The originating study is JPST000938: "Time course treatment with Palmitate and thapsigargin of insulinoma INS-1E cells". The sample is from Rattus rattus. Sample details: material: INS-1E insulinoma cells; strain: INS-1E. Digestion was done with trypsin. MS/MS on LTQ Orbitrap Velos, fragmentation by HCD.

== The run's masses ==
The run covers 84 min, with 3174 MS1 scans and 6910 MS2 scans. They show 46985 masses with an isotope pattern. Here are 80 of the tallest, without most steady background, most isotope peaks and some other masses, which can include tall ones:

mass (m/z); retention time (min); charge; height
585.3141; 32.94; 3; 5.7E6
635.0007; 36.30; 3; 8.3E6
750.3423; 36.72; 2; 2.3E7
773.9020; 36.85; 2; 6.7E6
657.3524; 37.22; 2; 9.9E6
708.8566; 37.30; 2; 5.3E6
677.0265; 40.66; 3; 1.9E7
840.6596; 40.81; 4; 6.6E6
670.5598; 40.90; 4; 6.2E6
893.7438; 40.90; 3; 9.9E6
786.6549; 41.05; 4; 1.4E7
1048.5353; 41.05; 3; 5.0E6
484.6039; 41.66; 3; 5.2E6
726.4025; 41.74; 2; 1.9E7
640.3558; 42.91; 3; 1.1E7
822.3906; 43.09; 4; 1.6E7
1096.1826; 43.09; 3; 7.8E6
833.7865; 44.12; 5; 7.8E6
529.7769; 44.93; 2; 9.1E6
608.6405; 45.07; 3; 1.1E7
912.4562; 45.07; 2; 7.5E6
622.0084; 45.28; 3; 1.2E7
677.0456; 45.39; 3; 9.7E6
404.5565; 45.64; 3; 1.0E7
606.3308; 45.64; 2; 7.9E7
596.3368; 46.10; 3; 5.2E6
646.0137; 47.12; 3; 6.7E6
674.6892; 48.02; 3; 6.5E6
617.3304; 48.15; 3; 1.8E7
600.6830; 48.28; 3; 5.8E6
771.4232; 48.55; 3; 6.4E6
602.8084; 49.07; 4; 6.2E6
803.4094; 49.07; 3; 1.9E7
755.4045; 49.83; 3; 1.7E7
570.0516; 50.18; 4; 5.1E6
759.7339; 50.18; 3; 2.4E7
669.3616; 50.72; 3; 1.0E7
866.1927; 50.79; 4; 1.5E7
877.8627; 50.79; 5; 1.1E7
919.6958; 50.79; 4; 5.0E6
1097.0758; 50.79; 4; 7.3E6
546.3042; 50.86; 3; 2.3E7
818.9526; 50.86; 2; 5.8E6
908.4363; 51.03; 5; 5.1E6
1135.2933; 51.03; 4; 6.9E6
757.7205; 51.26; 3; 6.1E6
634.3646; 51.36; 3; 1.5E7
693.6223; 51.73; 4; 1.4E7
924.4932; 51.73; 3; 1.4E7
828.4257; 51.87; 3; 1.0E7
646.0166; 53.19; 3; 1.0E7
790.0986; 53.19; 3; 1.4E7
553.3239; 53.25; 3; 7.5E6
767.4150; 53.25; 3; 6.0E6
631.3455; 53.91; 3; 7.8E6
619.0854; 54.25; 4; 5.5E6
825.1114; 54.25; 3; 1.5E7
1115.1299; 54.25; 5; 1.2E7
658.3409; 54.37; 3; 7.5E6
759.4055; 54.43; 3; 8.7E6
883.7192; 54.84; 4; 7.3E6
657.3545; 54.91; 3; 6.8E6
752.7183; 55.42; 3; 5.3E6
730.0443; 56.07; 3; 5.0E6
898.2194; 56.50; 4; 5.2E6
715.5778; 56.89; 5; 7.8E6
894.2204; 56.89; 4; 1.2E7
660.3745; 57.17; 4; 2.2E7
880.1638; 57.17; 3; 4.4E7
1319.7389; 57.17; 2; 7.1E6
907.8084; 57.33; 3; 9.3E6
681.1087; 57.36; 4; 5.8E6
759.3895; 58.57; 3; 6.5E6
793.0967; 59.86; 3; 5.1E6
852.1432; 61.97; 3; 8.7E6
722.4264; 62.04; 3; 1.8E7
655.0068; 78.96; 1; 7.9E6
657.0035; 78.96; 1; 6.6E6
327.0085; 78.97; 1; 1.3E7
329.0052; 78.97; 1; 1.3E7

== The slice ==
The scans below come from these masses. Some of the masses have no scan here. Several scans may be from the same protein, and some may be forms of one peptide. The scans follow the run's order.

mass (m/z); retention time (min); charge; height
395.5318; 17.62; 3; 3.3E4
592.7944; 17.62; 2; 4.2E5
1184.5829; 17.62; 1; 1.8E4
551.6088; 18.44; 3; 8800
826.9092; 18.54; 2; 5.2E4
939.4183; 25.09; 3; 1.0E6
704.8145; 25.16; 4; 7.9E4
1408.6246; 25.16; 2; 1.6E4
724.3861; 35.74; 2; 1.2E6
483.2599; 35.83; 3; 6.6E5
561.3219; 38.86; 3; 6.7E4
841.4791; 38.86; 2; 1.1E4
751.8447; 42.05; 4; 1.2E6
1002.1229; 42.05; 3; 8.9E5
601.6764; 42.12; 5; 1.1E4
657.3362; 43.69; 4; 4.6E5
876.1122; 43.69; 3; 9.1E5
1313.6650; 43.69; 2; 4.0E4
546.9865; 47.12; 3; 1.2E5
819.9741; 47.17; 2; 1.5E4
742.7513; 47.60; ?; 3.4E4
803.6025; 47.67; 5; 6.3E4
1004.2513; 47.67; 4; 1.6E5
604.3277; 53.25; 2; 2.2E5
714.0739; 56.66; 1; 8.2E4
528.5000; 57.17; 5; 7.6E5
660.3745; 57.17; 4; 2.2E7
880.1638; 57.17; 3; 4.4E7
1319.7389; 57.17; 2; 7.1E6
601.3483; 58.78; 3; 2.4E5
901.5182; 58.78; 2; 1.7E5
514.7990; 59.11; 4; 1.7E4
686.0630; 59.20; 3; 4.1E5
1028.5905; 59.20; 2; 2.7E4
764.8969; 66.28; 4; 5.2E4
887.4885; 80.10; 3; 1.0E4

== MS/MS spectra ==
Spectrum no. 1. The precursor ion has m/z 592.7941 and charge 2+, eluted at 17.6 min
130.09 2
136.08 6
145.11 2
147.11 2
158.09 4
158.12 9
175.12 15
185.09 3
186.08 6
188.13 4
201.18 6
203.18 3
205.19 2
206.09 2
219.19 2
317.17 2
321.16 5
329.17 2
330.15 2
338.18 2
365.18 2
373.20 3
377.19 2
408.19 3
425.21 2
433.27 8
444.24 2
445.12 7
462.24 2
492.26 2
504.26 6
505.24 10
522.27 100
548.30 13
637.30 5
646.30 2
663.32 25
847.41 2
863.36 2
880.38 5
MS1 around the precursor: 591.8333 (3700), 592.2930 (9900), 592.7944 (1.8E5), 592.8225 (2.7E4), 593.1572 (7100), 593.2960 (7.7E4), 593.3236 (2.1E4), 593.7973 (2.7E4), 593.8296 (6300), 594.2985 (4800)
Peak assignments: y(1) at 175.12 | y(2) at 338.18 | y(3) at 425.21 | y(4) at 522.27 | y(5) at 637.30 | b(1) at 433.27 | b(2) at 548.30 | b(3) at 663.32 | b(5) at 847.41 | y(1)-NH3 at 158.09 | y(2)-NH3 at 321.16 | y(3)-NH3 at 408.19 | y(4)-H2O at 504.26 | y(4)-NH3 at 505.24 | b(3)-NH3 at 646.30 | int PS at 185.09 | Y immonium at 136.08
Interpretation: (+304.21)-QDDPSYR
Probability: 99%
Protein: Catenin beta-1 (Ctnnb1, Q9WU82, Rattus norvegicus)

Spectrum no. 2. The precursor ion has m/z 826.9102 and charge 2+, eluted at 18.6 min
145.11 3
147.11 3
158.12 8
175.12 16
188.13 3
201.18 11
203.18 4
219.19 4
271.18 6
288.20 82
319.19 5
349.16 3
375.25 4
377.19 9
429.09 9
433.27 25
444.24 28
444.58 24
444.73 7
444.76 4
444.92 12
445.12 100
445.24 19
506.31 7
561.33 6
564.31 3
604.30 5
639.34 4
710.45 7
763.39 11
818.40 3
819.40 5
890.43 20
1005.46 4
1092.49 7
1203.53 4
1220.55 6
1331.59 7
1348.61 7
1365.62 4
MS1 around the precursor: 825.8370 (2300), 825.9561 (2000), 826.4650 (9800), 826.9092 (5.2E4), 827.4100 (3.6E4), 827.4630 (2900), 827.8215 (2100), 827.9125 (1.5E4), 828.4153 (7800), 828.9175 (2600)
Peak assignments: y(1) at 175.12 | y(2) at 288.20 | y(6) at 604.30 | y(8) at 819.40 | y(9) at 890.43 | y(10) at 1005.46 | y(11) at 1092.49 | y(12) at 1220.55 | b(1) at 433.27 | b(2) at 561.33 | b(4) at 763.39 | b(11) at 1365.62 | y(2)-NH3 at 271.18 | y(12)-NH3 at 1203.53 | precursor-NH3 2+ at 818.40
Interpretation: (+304.21)-QQSDASQGSGDLR
Probability: 99%
Protein: S-adenosylmethionine decarboxylase proenzyme (Amd1, P17708, Rattus norvegicus)

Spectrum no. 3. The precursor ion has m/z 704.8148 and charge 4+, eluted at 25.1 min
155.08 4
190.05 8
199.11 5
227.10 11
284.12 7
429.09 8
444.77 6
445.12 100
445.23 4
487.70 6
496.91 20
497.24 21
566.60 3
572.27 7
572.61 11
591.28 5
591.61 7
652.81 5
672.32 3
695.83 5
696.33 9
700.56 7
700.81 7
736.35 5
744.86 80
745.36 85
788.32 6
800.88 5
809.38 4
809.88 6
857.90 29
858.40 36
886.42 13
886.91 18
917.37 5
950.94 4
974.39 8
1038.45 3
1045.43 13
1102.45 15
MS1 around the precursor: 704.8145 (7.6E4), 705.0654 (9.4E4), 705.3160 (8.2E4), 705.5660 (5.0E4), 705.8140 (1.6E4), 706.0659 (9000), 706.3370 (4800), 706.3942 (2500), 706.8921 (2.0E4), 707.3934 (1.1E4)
Peak assignments: y(12) 2+ at 652.81 | y(13) 2+ at 696.33 | y(14) 2+ at 744.86 | y(14) 3+ at 496.91 | y(15) 2+ at 809.38 | y(16) 2+ at 857.90 | y(16) 3+ at 572.27 | y(17) 2+ at 886.42 | y(17) 3+ at 591.28 | b(1) at 190.05 | b(6) at 788.32 | b(7) at 917.37 | b(8) at 974.39 | b(8) 2+ at 487.70 | b(9) at 1045.43 | b(10) at 1102.45 | y(6)-H2O at 745.36 | y(14)-NH3 2+ at 736.35 | b(10)-CH4SO at 1038.45 | precursor-NH3 4+ at 700.56 | int GP at 155.08 | int PE-CO at 199.11 | int PE at 227.10 | int GPE at 284.12 | y(14) 3+ iso1 at 497.24 | y(16) 3+ iso1 at 572.61 | y(17) 3+ iso1 at 591.61 | precursor-NH3 4+ iso1 at 700.81 | y(15) 2+ iso1 at 809.88 | y(16) 2+ iso1 at 858.40 | y(17) 2+ iso1 at 886.91
Interpretation: (+42.01)-M(+15.99)ERSPEEGAGPEPSGQSPATDSTRER
Probability: 90%
Protein: Extended synaptotagmin-1 (Esyt1, Q9Z1X1, Rattus norvegicus)

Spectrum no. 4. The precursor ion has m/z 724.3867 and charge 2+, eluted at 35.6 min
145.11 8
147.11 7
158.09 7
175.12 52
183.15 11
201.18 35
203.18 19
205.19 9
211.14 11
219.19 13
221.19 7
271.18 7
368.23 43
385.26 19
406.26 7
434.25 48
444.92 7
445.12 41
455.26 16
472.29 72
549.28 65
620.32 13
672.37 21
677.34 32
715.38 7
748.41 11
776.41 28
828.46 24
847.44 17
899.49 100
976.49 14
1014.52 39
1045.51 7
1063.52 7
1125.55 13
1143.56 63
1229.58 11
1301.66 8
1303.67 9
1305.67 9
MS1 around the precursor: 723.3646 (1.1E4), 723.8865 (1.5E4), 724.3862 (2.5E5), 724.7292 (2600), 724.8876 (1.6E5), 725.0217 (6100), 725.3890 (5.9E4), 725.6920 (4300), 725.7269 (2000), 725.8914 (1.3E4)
Peak assignments: y(1) at 175.12 | y(3) at 385.26 | y(4) at 472.29 | y(6) at 672.37 | y(8) at 828.46 | y(9) at 899.49 | y(10) at 1014.52 | b(1) at 434.25 | b(2) at 549.28 | b(3) at 620.32 | b(4) at 677.34 | b(5) at 776.41 | b(6) at 847.44 | b(7) at 976.49 | b(8) at 1063.52 | y(1)-NH3 at 158.09 | y(2)-NH3 at 271.18 | y(3)-NH3 at 368.23 | y(4)-NH3 at 455.26 | b(8)-H2O at 1045.51 | a(1) at 406.26 | a(5) at 748.41 | precursor-H2O 2+ at 715.38 | int PL-CO at 183.15 | int PL at 211.14
Interpretation: (+304.21)-EDAGVAESPLR
Probability: 99%
Protein: Nuclear pore complex protein Nup88 (Nup88, O08658, Rattus norvegicus)

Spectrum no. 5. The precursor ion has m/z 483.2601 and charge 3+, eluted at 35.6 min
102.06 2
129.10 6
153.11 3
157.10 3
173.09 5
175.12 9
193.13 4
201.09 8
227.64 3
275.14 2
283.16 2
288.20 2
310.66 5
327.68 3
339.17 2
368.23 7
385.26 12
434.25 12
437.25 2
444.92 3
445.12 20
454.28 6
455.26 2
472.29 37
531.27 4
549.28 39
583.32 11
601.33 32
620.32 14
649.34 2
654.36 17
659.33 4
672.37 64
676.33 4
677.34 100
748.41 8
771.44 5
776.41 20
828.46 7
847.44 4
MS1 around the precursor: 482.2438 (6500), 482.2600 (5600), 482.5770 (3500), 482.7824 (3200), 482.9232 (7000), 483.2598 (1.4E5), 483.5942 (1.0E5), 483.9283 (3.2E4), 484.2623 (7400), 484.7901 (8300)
Same neutral mass as scan 4, at another charge and at about the same time. Recurring here: that scan's b(4), b(5), b(6), y(1), y(3), y(4), y(6) and y(8).
Peak assignments: y(1) at 175.12 | y(2) at 288.20 | y(3) at 385.26 | y(3) 2+ at 193.13 | y(4) at 472.29 | y(5) at 601.33 | y(6) at 672.37 | y(7) at 771.44 | y(8) at 828.46 | b(1) at 434.25 | b(2) at 549.28 | b(3) at 620.32 | b(4) at 677.34 | b(5) at 776.41 | b(6) at 847.44 | y(3)-NH3 at 368.23 | y(4)-H2O at 454.28 | y(4)-NH3 at 455.26 | y(4)-H2O 2+ at 227.64 | y(5)-H2O at 583.32 | y(6)-H2O at 654.36 | y(6)-H2O 2+ at 327.68 | b(2)-H2O at 531.27 | b(4)-H2O at 659.33 | a(4) at 649.34 | a(5) at 748.41 | int GV-CO at 129.10 | int GV at 157.10 | int AE-CO at 173.09 | int AE at 201.09 | E immonium at 102.06
Interpretation: (+304.21)-EDAGVAESPLR
Probability: 99%
Protein: Nuclear pore complex protein Nup88 (Nup88, O08658, Rattus norvegicus)

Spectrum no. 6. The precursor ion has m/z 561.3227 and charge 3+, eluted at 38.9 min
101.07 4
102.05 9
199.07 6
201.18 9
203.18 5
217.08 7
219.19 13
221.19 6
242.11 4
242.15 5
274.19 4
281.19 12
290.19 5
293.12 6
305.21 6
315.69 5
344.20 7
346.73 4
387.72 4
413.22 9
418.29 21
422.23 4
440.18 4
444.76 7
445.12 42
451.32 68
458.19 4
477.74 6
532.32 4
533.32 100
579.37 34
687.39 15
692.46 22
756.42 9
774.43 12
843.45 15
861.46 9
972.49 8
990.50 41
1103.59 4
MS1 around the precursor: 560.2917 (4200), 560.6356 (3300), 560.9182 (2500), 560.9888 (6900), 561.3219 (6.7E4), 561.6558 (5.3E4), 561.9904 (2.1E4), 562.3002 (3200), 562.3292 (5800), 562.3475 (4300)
Peak assignments: y(1) at 451.32 | y(2) at 579.37 | y(2) 2+ at 290.19 | y(3) at 692.46 | y(3) 2+ at 346.73 | y(9) 3+ at 422.23 | b(1) at 418.29 | b(2) at 533.32 | b(4) at 687.39 | b(5) at 774.43 | b(6) at 861.46 | b(7) at 990.50 | b(8) at 1103.59 | b(5)-H2O at 756.42 | b(6)-H2O at 843.45 | b(7)-H2O at 972.49 | int SE-H2O at 199.07 | int SE at 217.08 | int PGS at 242.11 | int LQ at 242.15 | int PGSSE at 458.19 | Q immonium at 101.07 | E immonium at 102.05 | cleaved tag at 305.21
Interpretation: (+304.21)-LDPGSSELQK(+304.21)
Probability: 99%
Protein: Fatty acid synthase (Fasn, P12785, Rattus norvegicus)

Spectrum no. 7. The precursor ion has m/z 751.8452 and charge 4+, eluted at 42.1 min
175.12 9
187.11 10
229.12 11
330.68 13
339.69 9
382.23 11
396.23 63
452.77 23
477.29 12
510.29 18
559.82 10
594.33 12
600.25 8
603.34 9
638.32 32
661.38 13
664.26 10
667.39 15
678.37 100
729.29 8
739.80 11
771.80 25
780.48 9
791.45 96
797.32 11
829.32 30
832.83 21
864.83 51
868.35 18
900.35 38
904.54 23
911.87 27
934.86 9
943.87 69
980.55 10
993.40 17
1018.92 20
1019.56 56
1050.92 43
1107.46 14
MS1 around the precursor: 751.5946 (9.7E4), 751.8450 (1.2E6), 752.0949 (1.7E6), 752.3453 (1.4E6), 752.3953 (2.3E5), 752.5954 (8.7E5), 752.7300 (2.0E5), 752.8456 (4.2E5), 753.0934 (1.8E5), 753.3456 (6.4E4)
Peak assignments: y(1) at 175.12 | y(4) at 600.25 | y(5) at 729.29 | y(10) 2+ at 664.26 | y(12) 2+ at 771.80 | y(13) 2+ at 829.32 | y(14) 2+ at 864.83 | y(15) 2+ at 900.35 | y(16) 2+ at 943.87 | y(17) 2+ at 993.40 | y(18) 2+ at 1050.92 | y(19) 2+ at 1107.46 | b(2) at 477.29 | b(4) at 678.37 | b(5) at 791.45 | b(6) at 904.54 | b(7) at 1019.56 | y(12)-CH4SO 2+ at 739.80 | y(13)-CH4SO 2+ at 797.32 | y(14)-CH4SO 2+ at 832.83 | y(15)-CH4SO 2+ at 868.35 | y(16)-CH4SO 2+ at 911.87 | y(16)-H2O 2+ at 934.86 | y(18)-CH4SO 2+ at 1018.92 | int VS at 187.11 | int ID at 229.12
Interpretation: (+304.21)-TASNIIDVSAADSQGM(+15.99)EQHEYM(+15.99)DR
Probability: 99%
Protein: Ragulator complex protein LAMTOR1 (Lamtor1, Q6P791, Rattus norvegicus)
Probably co-isolated: (+304.21)-QDLPNAM(+15.99)NAAEITDK(+304.21) [z=3] - b(3) at 661.38 | y(3) at 667.39 | y(4) at 780.48 | y(6) at 980.55

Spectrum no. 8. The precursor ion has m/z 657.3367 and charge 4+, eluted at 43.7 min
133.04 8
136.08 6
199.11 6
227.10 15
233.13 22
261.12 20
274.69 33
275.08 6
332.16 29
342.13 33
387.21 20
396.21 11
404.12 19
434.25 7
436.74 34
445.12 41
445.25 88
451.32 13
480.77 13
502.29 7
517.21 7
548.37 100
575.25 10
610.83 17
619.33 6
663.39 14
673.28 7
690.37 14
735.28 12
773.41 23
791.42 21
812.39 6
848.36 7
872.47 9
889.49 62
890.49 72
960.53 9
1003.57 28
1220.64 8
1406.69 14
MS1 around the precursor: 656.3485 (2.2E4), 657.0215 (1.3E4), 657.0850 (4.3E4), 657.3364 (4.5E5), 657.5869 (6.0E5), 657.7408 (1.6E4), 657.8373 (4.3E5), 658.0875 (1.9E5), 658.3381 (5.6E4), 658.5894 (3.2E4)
Peak assignments: y(1) at 451.32 | y(2) at 548.37 | y(2) 2+ at 274.69 | y(3) at 663.39 | y(5) at 889.49 | y(5) 2+ at 445.25 | y(6) at 960.53 | y(6) 2+ at 480.77 | y(8) 2+ at 610.83 | y(12) 2+ at 812.39 | b(1) at 434.25 | b(3) at 619.33 | b(4) at 690.37 | b(5) at 791.42 | b(6) at 890.49 | b(7) at 1003.57 | b(9) at 1220.64 | b(11) at 1406.69 | y(5)-NH3 2+ at 436.74 | b(5)-H2O at 773.41 | b(6)-H2O at 872.47 | int EP-CO at 199.11 | int EP at 227.10 | int PY-CO at 233.13 | int PY at 261.12 | int C(+57.02)GG at 275.08 | int PYA at 332.16 | int PED at 342.13 | int C(+57.02)GGE at 404.12 | int PYAPED at 673.28 | C(cam) immonium at 133.04 | Y immonium at 136.08
Interpretation: (+304.21)-EQGATVLC(+57.02)GGEPYAPEDPK(+304.21)
Probability: 99%
Protein: 4-trimethylaminobutyraldehyde dehydrogenase (Aldh9a1, Q9JLJ3, Rattus norvegicus)

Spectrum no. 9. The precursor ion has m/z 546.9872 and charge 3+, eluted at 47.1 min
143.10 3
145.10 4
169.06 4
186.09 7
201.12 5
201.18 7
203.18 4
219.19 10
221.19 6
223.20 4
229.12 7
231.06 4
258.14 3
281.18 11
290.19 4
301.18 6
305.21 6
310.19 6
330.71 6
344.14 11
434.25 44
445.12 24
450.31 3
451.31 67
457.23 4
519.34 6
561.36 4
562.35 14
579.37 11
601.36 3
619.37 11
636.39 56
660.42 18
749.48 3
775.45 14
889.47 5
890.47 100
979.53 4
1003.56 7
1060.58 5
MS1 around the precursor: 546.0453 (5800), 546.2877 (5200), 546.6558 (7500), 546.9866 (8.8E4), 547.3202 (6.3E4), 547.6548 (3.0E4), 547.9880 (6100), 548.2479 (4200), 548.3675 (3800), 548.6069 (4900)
Peak assignments: y(1) at 451.31 | y(2) at 579.37 | y(2) 2+ at 290.19 | y(3) at 636.39 | y(4) at 749.48 | y(6) at 979.53 | b(1) at 434.25 | b(3) at 660.42 | b(4) at 775.45 | b(5) at 890.47 | b(6) at 1003.56 | b(7) at 1060.58 | y(2)-H2O at 561.36 | y(2)-NH3 at 562.35 | y(3)-NH3 at 619.37 | y(3)-NH3 2+ at 310.19 | a(2) at 519.34 | int GQ at 186.09 | int ID-CO at 201.12 | int ID at 229.12 | int DD at 231.06 | int IDD at 344.14 | int IIDD at 457.23 | cleaved tag at 305.21
Interpretation: (+304.21)-EIIDDLGQK(+304.21)
Probability: 99%
Protein: tRNA (carboxymethyluridine(34)-5-O)-methyltransferase (Alkbh8, A0ABK0LFY7, Rattus norvegicus)

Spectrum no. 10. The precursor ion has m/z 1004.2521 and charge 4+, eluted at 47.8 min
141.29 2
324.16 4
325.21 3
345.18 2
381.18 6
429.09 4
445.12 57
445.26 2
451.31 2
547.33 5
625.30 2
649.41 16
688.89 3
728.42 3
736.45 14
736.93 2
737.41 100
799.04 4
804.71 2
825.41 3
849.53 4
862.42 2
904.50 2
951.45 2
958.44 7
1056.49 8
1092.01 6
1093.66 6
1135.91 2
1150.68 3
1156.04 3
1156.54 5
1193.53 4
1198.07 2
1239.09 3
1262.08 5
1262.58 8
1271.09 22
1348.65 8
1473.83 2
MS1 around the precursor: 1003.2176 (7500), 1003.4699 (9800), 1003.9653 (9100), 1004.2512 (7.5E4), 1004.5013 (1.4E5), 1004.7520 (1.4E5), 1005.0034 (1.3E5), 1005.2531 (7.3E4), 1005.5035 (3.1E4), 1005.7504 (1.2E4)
Peak assignments: y(3) at 649.41 | y(3) 2+ at 325.21 | y(4) at 736.45 | y(5) at 849.53 | y(7) at 1093.66 | y(7) 2+ at 547.33 | y(8) at 1150.68 | y(10) 2+ at 688.89 | y(11) at 1473.83 | y(11) 2+ at 737.41 | b(6) at 904.50 | b(10) at 1348.65 | b(15) 2+ at 958.44 | b(17) 2+ at 1056.49 | b(18) 2+ at 1092.01 | b(19) 2+ at 1156.04 | b(21) 2+ at 1271.09 | y(11)-H2O 2+ at 728.42 | b(20)-NH3 2+ at 1198.07 | b(21)-H2O 2+ at 1262.08 | b(21)-NH3 2+ at 1262.58 | int EPP at 324.16 | int PPEG at 381.18 | int PPEGPF at 625.30 | b(19) 2+ iso1 at 1156.54
Interpretation: (+304.21)-GAETLQAEEDPGHM(+15.99)EPVAQTEPPEGPFLSPTK(+304.21)
Probability: 90%
Protein: DNA-directed RNA polymerase I subunit RPA34 (Polr1g, A6J8M5, Rattus norvegicus)

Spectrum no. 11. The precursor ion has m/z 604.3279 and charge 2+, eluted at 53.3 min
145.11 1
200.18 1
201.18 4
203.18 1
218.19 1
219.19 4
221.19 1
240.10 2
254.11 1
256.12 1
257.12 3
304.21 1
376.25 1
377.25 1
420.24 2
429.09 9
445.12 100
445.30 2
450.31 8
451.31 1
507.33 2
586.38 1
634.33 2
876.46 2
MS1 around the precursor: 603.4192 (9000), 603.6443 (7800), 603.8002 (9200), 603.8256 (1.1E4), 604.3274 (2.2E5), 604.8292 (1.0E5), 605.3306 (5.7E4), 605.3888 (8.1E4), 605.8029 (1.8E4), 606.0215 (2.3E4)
Peak assignments: none
Interpretation: no reliable match

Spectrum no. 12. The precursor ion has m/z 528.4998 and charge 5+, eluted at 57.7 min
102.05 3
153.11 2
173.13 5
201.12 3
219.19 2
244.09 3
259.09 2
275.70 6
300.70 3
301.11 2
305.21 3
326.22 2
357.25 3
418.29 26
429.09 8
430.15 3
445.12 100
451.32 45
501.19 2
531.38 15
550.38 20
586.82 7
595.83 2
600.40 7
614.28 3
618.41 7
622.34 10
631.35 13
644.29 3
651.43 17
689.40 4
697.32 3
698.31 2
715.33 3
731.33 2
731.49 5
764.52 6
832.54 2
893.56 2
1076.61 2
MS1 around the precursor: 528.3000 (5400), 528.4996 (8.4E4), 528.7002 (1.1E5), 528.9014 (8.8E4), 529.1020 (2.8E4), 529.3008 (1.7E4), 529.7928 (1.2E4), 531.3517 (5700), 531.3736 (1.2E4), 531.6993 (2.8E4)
Peak assignments: y(1) at 451.32 | y(2) at 550.38 | y(2) 2+ at 275.70 | y(3) at 651.43 | y(3) 2+ at 326.22 | y(4) at 764.52 | y(5) at 893.56 | y(10) 2+ at 689.40 | b(1) at 418.29 | b(2) at 531.38 | b(3) at 618.41 | b(4) at 731.49 | b(5) at 832.54 | b(7) at 1076.61 | b(3)-H2O at 600.40 | int IS-CO at 173.13 | int IS at 201.12 | int EN at 244.09 | int EE at 259.09 | int GNE at 301.11 | int DENA at 430.15 | E immonium at 102.05 | cleaved tag at 305.21
Interpretation: (+304.21)-LISLTDENALAGNEELTVK(+304.21)
Probability: 99%
Protein: Endoplasmin (Hsp90b1, Q66HD0, Rattus norvegicus)

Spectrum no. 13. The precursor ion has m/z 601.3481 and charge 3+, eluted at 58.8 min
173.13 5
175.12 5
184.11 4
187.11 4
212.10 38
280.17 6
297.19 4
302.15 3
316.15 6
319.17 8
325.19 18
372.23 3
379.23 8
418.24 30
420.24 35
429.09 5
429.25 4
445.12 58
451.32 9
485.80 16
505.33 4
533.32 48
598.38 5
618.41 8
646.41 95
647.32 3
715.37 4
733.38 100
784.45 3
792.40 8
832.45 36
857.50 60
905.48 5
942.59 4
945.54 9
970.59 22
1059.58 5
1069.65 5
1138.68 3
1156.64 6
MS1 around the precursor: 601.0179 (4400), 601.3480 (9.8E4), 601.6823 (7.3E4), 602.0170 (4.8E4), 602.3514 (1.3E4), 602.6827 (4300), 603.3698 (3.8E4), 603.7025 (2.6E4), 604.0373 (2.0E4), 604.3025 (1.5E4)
Peak assignments: y(1) at 175.12 | y(3) at 319.17 | y(4) at 418.24 | y(7) at 733.38 | y(8) at 832.45 | y(9) at 945.54 | y(10) at 1059.58 | y(11) at 1156.64 | b(1) at 420.24 | b(3) at 646.41 | b(5) at 857.50 | b(6) at 970.59 | b(7) at 1069.65 | y(3)-NH3 at 302.15 | y(7)-H2O at 715.37 | b(8)-H2O at 1138.68 | a(2) at 505.33 | a(3) at 618.41 | a(6) at 942.59 | int PN-CO at 184.11 | int VS at 187.11 | int PN at 212.10 | int SLD at 316.15 | int LPN at 325.19
Interpretation: (+304.21)-DILPNLVSLDVSGR
Probability: 99%
Protein: Zyg-11 family member B, cell cycle regulator (Zyg11b, F1M8P2, Rattus norvegicus)

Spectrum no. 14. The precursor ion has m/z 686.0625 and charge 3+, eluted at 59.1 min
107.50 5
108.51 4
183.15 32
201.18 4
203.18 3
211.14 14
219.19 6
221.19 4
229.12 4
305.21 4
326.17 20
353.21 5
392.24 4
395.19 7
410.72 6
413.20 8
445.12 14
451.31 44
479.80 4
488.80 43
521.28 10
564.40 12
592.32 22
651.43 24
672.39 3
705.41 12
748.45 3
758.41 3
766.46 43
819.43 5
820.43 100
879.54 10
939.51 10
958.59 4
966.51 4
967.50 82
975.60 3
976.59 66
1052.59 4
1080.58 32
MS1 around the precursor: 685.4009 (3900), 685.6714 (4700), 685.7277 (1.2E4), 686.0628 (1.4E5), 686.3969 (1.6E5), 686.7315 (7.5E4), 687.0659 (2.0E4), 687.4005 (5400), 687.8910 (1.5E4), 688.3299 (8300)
Peak assignments: y(1) at 451.31 | y(2) at 564.40 | y(3) at 651.43 | y(4) at 766.46 | y(5) at 879.54 | y(6) at 976.59 | y(6) 2+ at 488.80 | b(1) at 392.24 | b(2) at 521.28 | b(3) at 592.32 | b(4) at 705.41 | b(5) at 820.43 | b(6) at 967.50 | b(7) at 1080.58 | y(4)-H2O at 748.45 | y(6)-H2O at 958.59 | y(6)-H2O 2+ at 479.80 | a(6) at 939.51 | a(7) at 1052.59 | int IP-CO at 183.15 | int IP at 211.14 | int LD at 229.12 | int PID at 326.17 | int PIDS at 413.20 | cleaved tag at 305.21
Interpretation: (+304.21)-SEALDFIPIDSLK(+304.21)
Probability: 99%
Protein: Lysine-rich nucleolar protein 1 (Knop1, A0A8I6AUQ0, Rattus norvegicus)

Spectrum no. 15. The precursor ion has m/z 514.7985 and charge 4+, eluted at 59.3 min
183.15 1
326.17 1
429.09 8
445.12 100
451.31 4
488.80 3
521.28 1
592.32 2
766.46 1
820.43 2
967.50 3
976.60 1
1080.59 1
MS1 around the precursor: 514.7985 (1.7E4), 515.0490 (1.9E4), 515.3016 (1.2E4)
The same neutral mass as scan 14, in a different charge state and at about the same time. The peaks in common include that scan's b(3), b(5), b(6), b(7), y(1), y(4), y(6) and y(6) 2+.
Peak assignments: y(1) at 451.31 | y(4) at 766.46 | y(6) at 976.60 | y(6) 2+ at 488.80 | b(2) at 521.28 | b(3) at 592.32 | b(5) at 820.43 | b(6) at 967.50 | b(7) at 1080.59
Interpretation: (+304.21)-SEALDFIPIDSLK(+304.21)
Probability: 90%
Protein: Lysine-rich nucleolar protein 1 (Knop1, A0A8I6AUQ0, Rattus norvegicus)

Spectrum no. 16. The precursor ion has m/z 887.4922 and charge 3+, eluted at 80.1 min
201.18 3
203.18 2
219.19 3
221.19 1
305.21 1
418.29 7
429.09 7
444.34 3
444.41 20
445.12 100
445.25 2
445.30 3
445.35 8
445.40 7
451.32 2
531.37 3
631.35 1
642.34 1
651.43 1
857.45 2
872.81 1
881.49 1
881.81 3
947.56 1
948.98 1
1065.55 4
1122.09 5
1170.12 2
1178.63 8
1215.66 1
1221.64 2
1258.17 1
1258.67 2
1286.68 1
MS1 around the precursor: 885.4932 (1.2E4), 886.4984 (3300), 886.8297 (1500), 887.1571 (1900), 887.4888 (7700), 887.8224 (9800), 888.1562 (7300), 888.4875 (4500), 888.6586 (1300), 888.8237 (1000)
Peak assignments: y(1) at 451.32 | y(3) at 651.43 | y(8) at 1215.66 | y(9) at 1286.68 | y(13) 2+ at 857.45 | y(17) 2+ at 1065.55 | y(18) 2+ at 1122.09 | b(1) at 418.29 | b(2) at 531.37 | b(6) at 947.56 | precursor-H2O 3+ at 881.49 | precursor-NH3 3+ at 881.81 | cleaved tag at 305.21
Interpretation: (+304.21)-LISLTDENALAGNEELTVK(+304.21), carrying a sodium ion in place of a proton (+21.982 Da) at an undetermined site
Probability: 40%
Protein: Endoplasmin (Hsp90b1, Q66HD0, Rattus norvegicus), if the peptide is right

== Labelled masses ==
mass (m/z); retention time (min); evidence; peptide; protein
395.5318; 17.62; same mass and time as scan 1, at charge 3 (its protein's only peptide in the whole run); (+304.21)-QDDPSYR; Ctnnb1 (rests on one peptide)
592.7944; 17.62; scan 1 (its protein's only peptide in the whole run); (+304.21)-QDDPSYR; Ctnnb1 (rests on one peptide)
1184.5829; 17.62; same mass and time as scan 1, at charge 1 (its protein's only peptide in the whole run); (+304.21)-QDDPSYR; Ctnnb1 (rests on one peptide)
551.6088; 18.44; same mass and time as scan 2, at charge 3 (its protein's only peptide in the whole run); (+304.21)-QQSDASQGSGDLR; Amd1 (rests on one peptide)
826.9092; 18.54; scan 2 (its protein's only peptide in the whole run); (+304.21)-QQSDASQGSGDLR; Amd1 (rests on one peptide)
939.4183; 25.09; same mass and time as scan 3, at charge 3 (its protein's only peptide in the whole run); (+42.01)-M(+15.99)ERSPEEGAGPEPSGQSPATDSTRER; Esyt1 (rests on one peptide)
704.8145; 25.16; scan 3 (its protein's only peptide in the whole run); (+42.01)-M(+15.99)ERSPEEGAGPEPSGQSPATDSTRER; Esyt1 (rests on one peptide)
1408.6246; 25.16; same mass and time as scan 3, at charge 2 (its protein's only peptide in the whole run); (+42.01)-M(+15.99)ERSPEEGAGPEPSGQSPATDSTRER; Esyt1 (rests on one peptide)
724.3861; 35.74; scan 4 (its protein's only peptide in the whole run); (+304.21)-EDAGVAESPLR; Nup88 (rests on one peptide)
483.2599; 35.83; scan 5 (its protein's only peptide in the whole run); (+304.21)-EDAGVAESPLR; Nup88 (rests on one peptide)
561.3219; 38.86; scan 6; (+304.21)-LDPGSSELQK(+304.21); Fasn
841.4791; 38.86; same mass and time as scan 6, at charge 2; (+304.21)-LDPGSSELQK(+304.21); Fasn
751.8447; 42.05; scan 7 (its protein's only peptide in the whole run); (+304.21)-TASNIIDVSAADSQGM(+15.99)EQHEYM(+15.99)DR; Lamtor1 (rests on one peptide)
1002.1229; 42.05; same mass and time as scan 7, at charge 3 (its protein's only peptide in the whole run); (+304.21)-TASNIIDVSAADSQGM(+15.99)EQHEYM(+15.99)DR; Lamtor1 (rests on one peptide)
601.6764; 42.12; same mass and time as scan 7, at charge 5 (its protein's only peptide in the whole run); (+304.21)-TASNIIDVSAADSQGM(+15.99)EQHEYM(+15.99)DR; Lamtor1 (rests on one peptide)
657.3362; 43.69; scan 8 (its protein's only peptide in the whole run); (+304.21)-EQGATVLC(+57.02)GGEPYAPEDPK(+304.21); Aldh9a1 (rests on one peptide)
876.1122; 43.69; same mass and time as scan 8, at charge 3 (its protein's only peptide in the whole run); (+304.21)-EQGATVLC(+57.02)GGEPYAPEDPK(+304.21); Aldh9a1 (rests on one peptide)
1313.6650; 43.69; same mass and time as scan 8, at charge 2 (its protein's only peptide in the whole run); (+304.21)-EQGATVLC(+57.02)GGEPYAPEDPK(+304.21); Aldh9a1 (rests on one peptide)
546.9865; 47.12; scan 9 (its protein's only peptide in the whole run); (+304.21)-EIIDDLGQK(+304.21); Alkbh8 (rests on one peptide)
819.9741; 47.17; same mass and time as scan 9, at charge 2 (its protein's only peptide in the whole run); (+304.21)-EIIDDLGQK(+304.21); Alkbh8 (rests on one peptide)
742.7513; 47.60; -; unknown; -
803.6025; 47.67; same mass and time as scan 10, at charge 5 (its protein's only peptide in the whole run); (+304.21)-GAETLQAEEDPGHM(+15.99)EPVAQTEPPEGPFLSPTK(+304.21); Polr1g (rests on one peptide)
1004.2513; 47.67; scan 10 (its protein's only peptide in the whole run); (+304.21)-GAETLQAEEDPGHM(+15.99)EPVAQTEPPEGPFLSPTK(+304.21); Polr1g (rests on one peptide)
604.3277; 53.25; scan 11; unknown; -
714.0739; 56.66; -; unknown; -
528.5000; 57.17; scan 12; (+304.21)-LISLTDENALAGNEELTVK(+304.21); Hsp90b1
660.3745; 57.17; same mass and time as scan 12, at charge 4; (+304.21)-LISLTDENALAGNEELTVK(+304.21); Hsp90b1
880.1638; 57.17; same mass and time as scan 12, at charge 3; (+304.21)-LISLTDENALAGNEELTVK(+304.21); Hsp90b1
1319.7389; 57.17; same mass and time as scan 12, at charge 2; (+304.21)-LISLTDENALAGNEELTVK(+304.21); Hsp90b1
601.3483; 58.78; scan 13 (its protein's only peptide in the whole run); (+304.21)-DILPNLVSLDVSGR; Zyg11b (rests on one peptide)
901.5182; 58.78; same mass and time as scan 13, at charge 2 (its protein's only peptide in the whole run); (+304.21)-DILPNLVSLDVSGR; Zyg11b (rests on one peptide)
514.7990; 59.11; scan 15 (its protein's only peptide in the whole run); (+304.21)-SEALDFIPIDSLK(+304.21); Knop1 (rests on one peptide)
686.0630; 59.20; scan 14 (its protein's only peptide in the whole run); (+304.21)-SEALDFIPIDSLK(+304.21); Knop1 (rests on one peptide)
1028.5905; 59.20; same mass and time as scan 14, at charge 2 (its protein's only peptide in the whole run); (+304.21)-SEALDFIPIDSLK(+304.21); Knop1 (rests on one peptide)
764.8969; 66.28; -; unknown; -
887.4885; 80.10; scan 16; (+304.21)-LISLTDENALAGNEELTVK(+304.21) + a sodium ion in place of a proton (+21.982 Da) (site open) (only a guess); Hsp90b1, if the peptide is right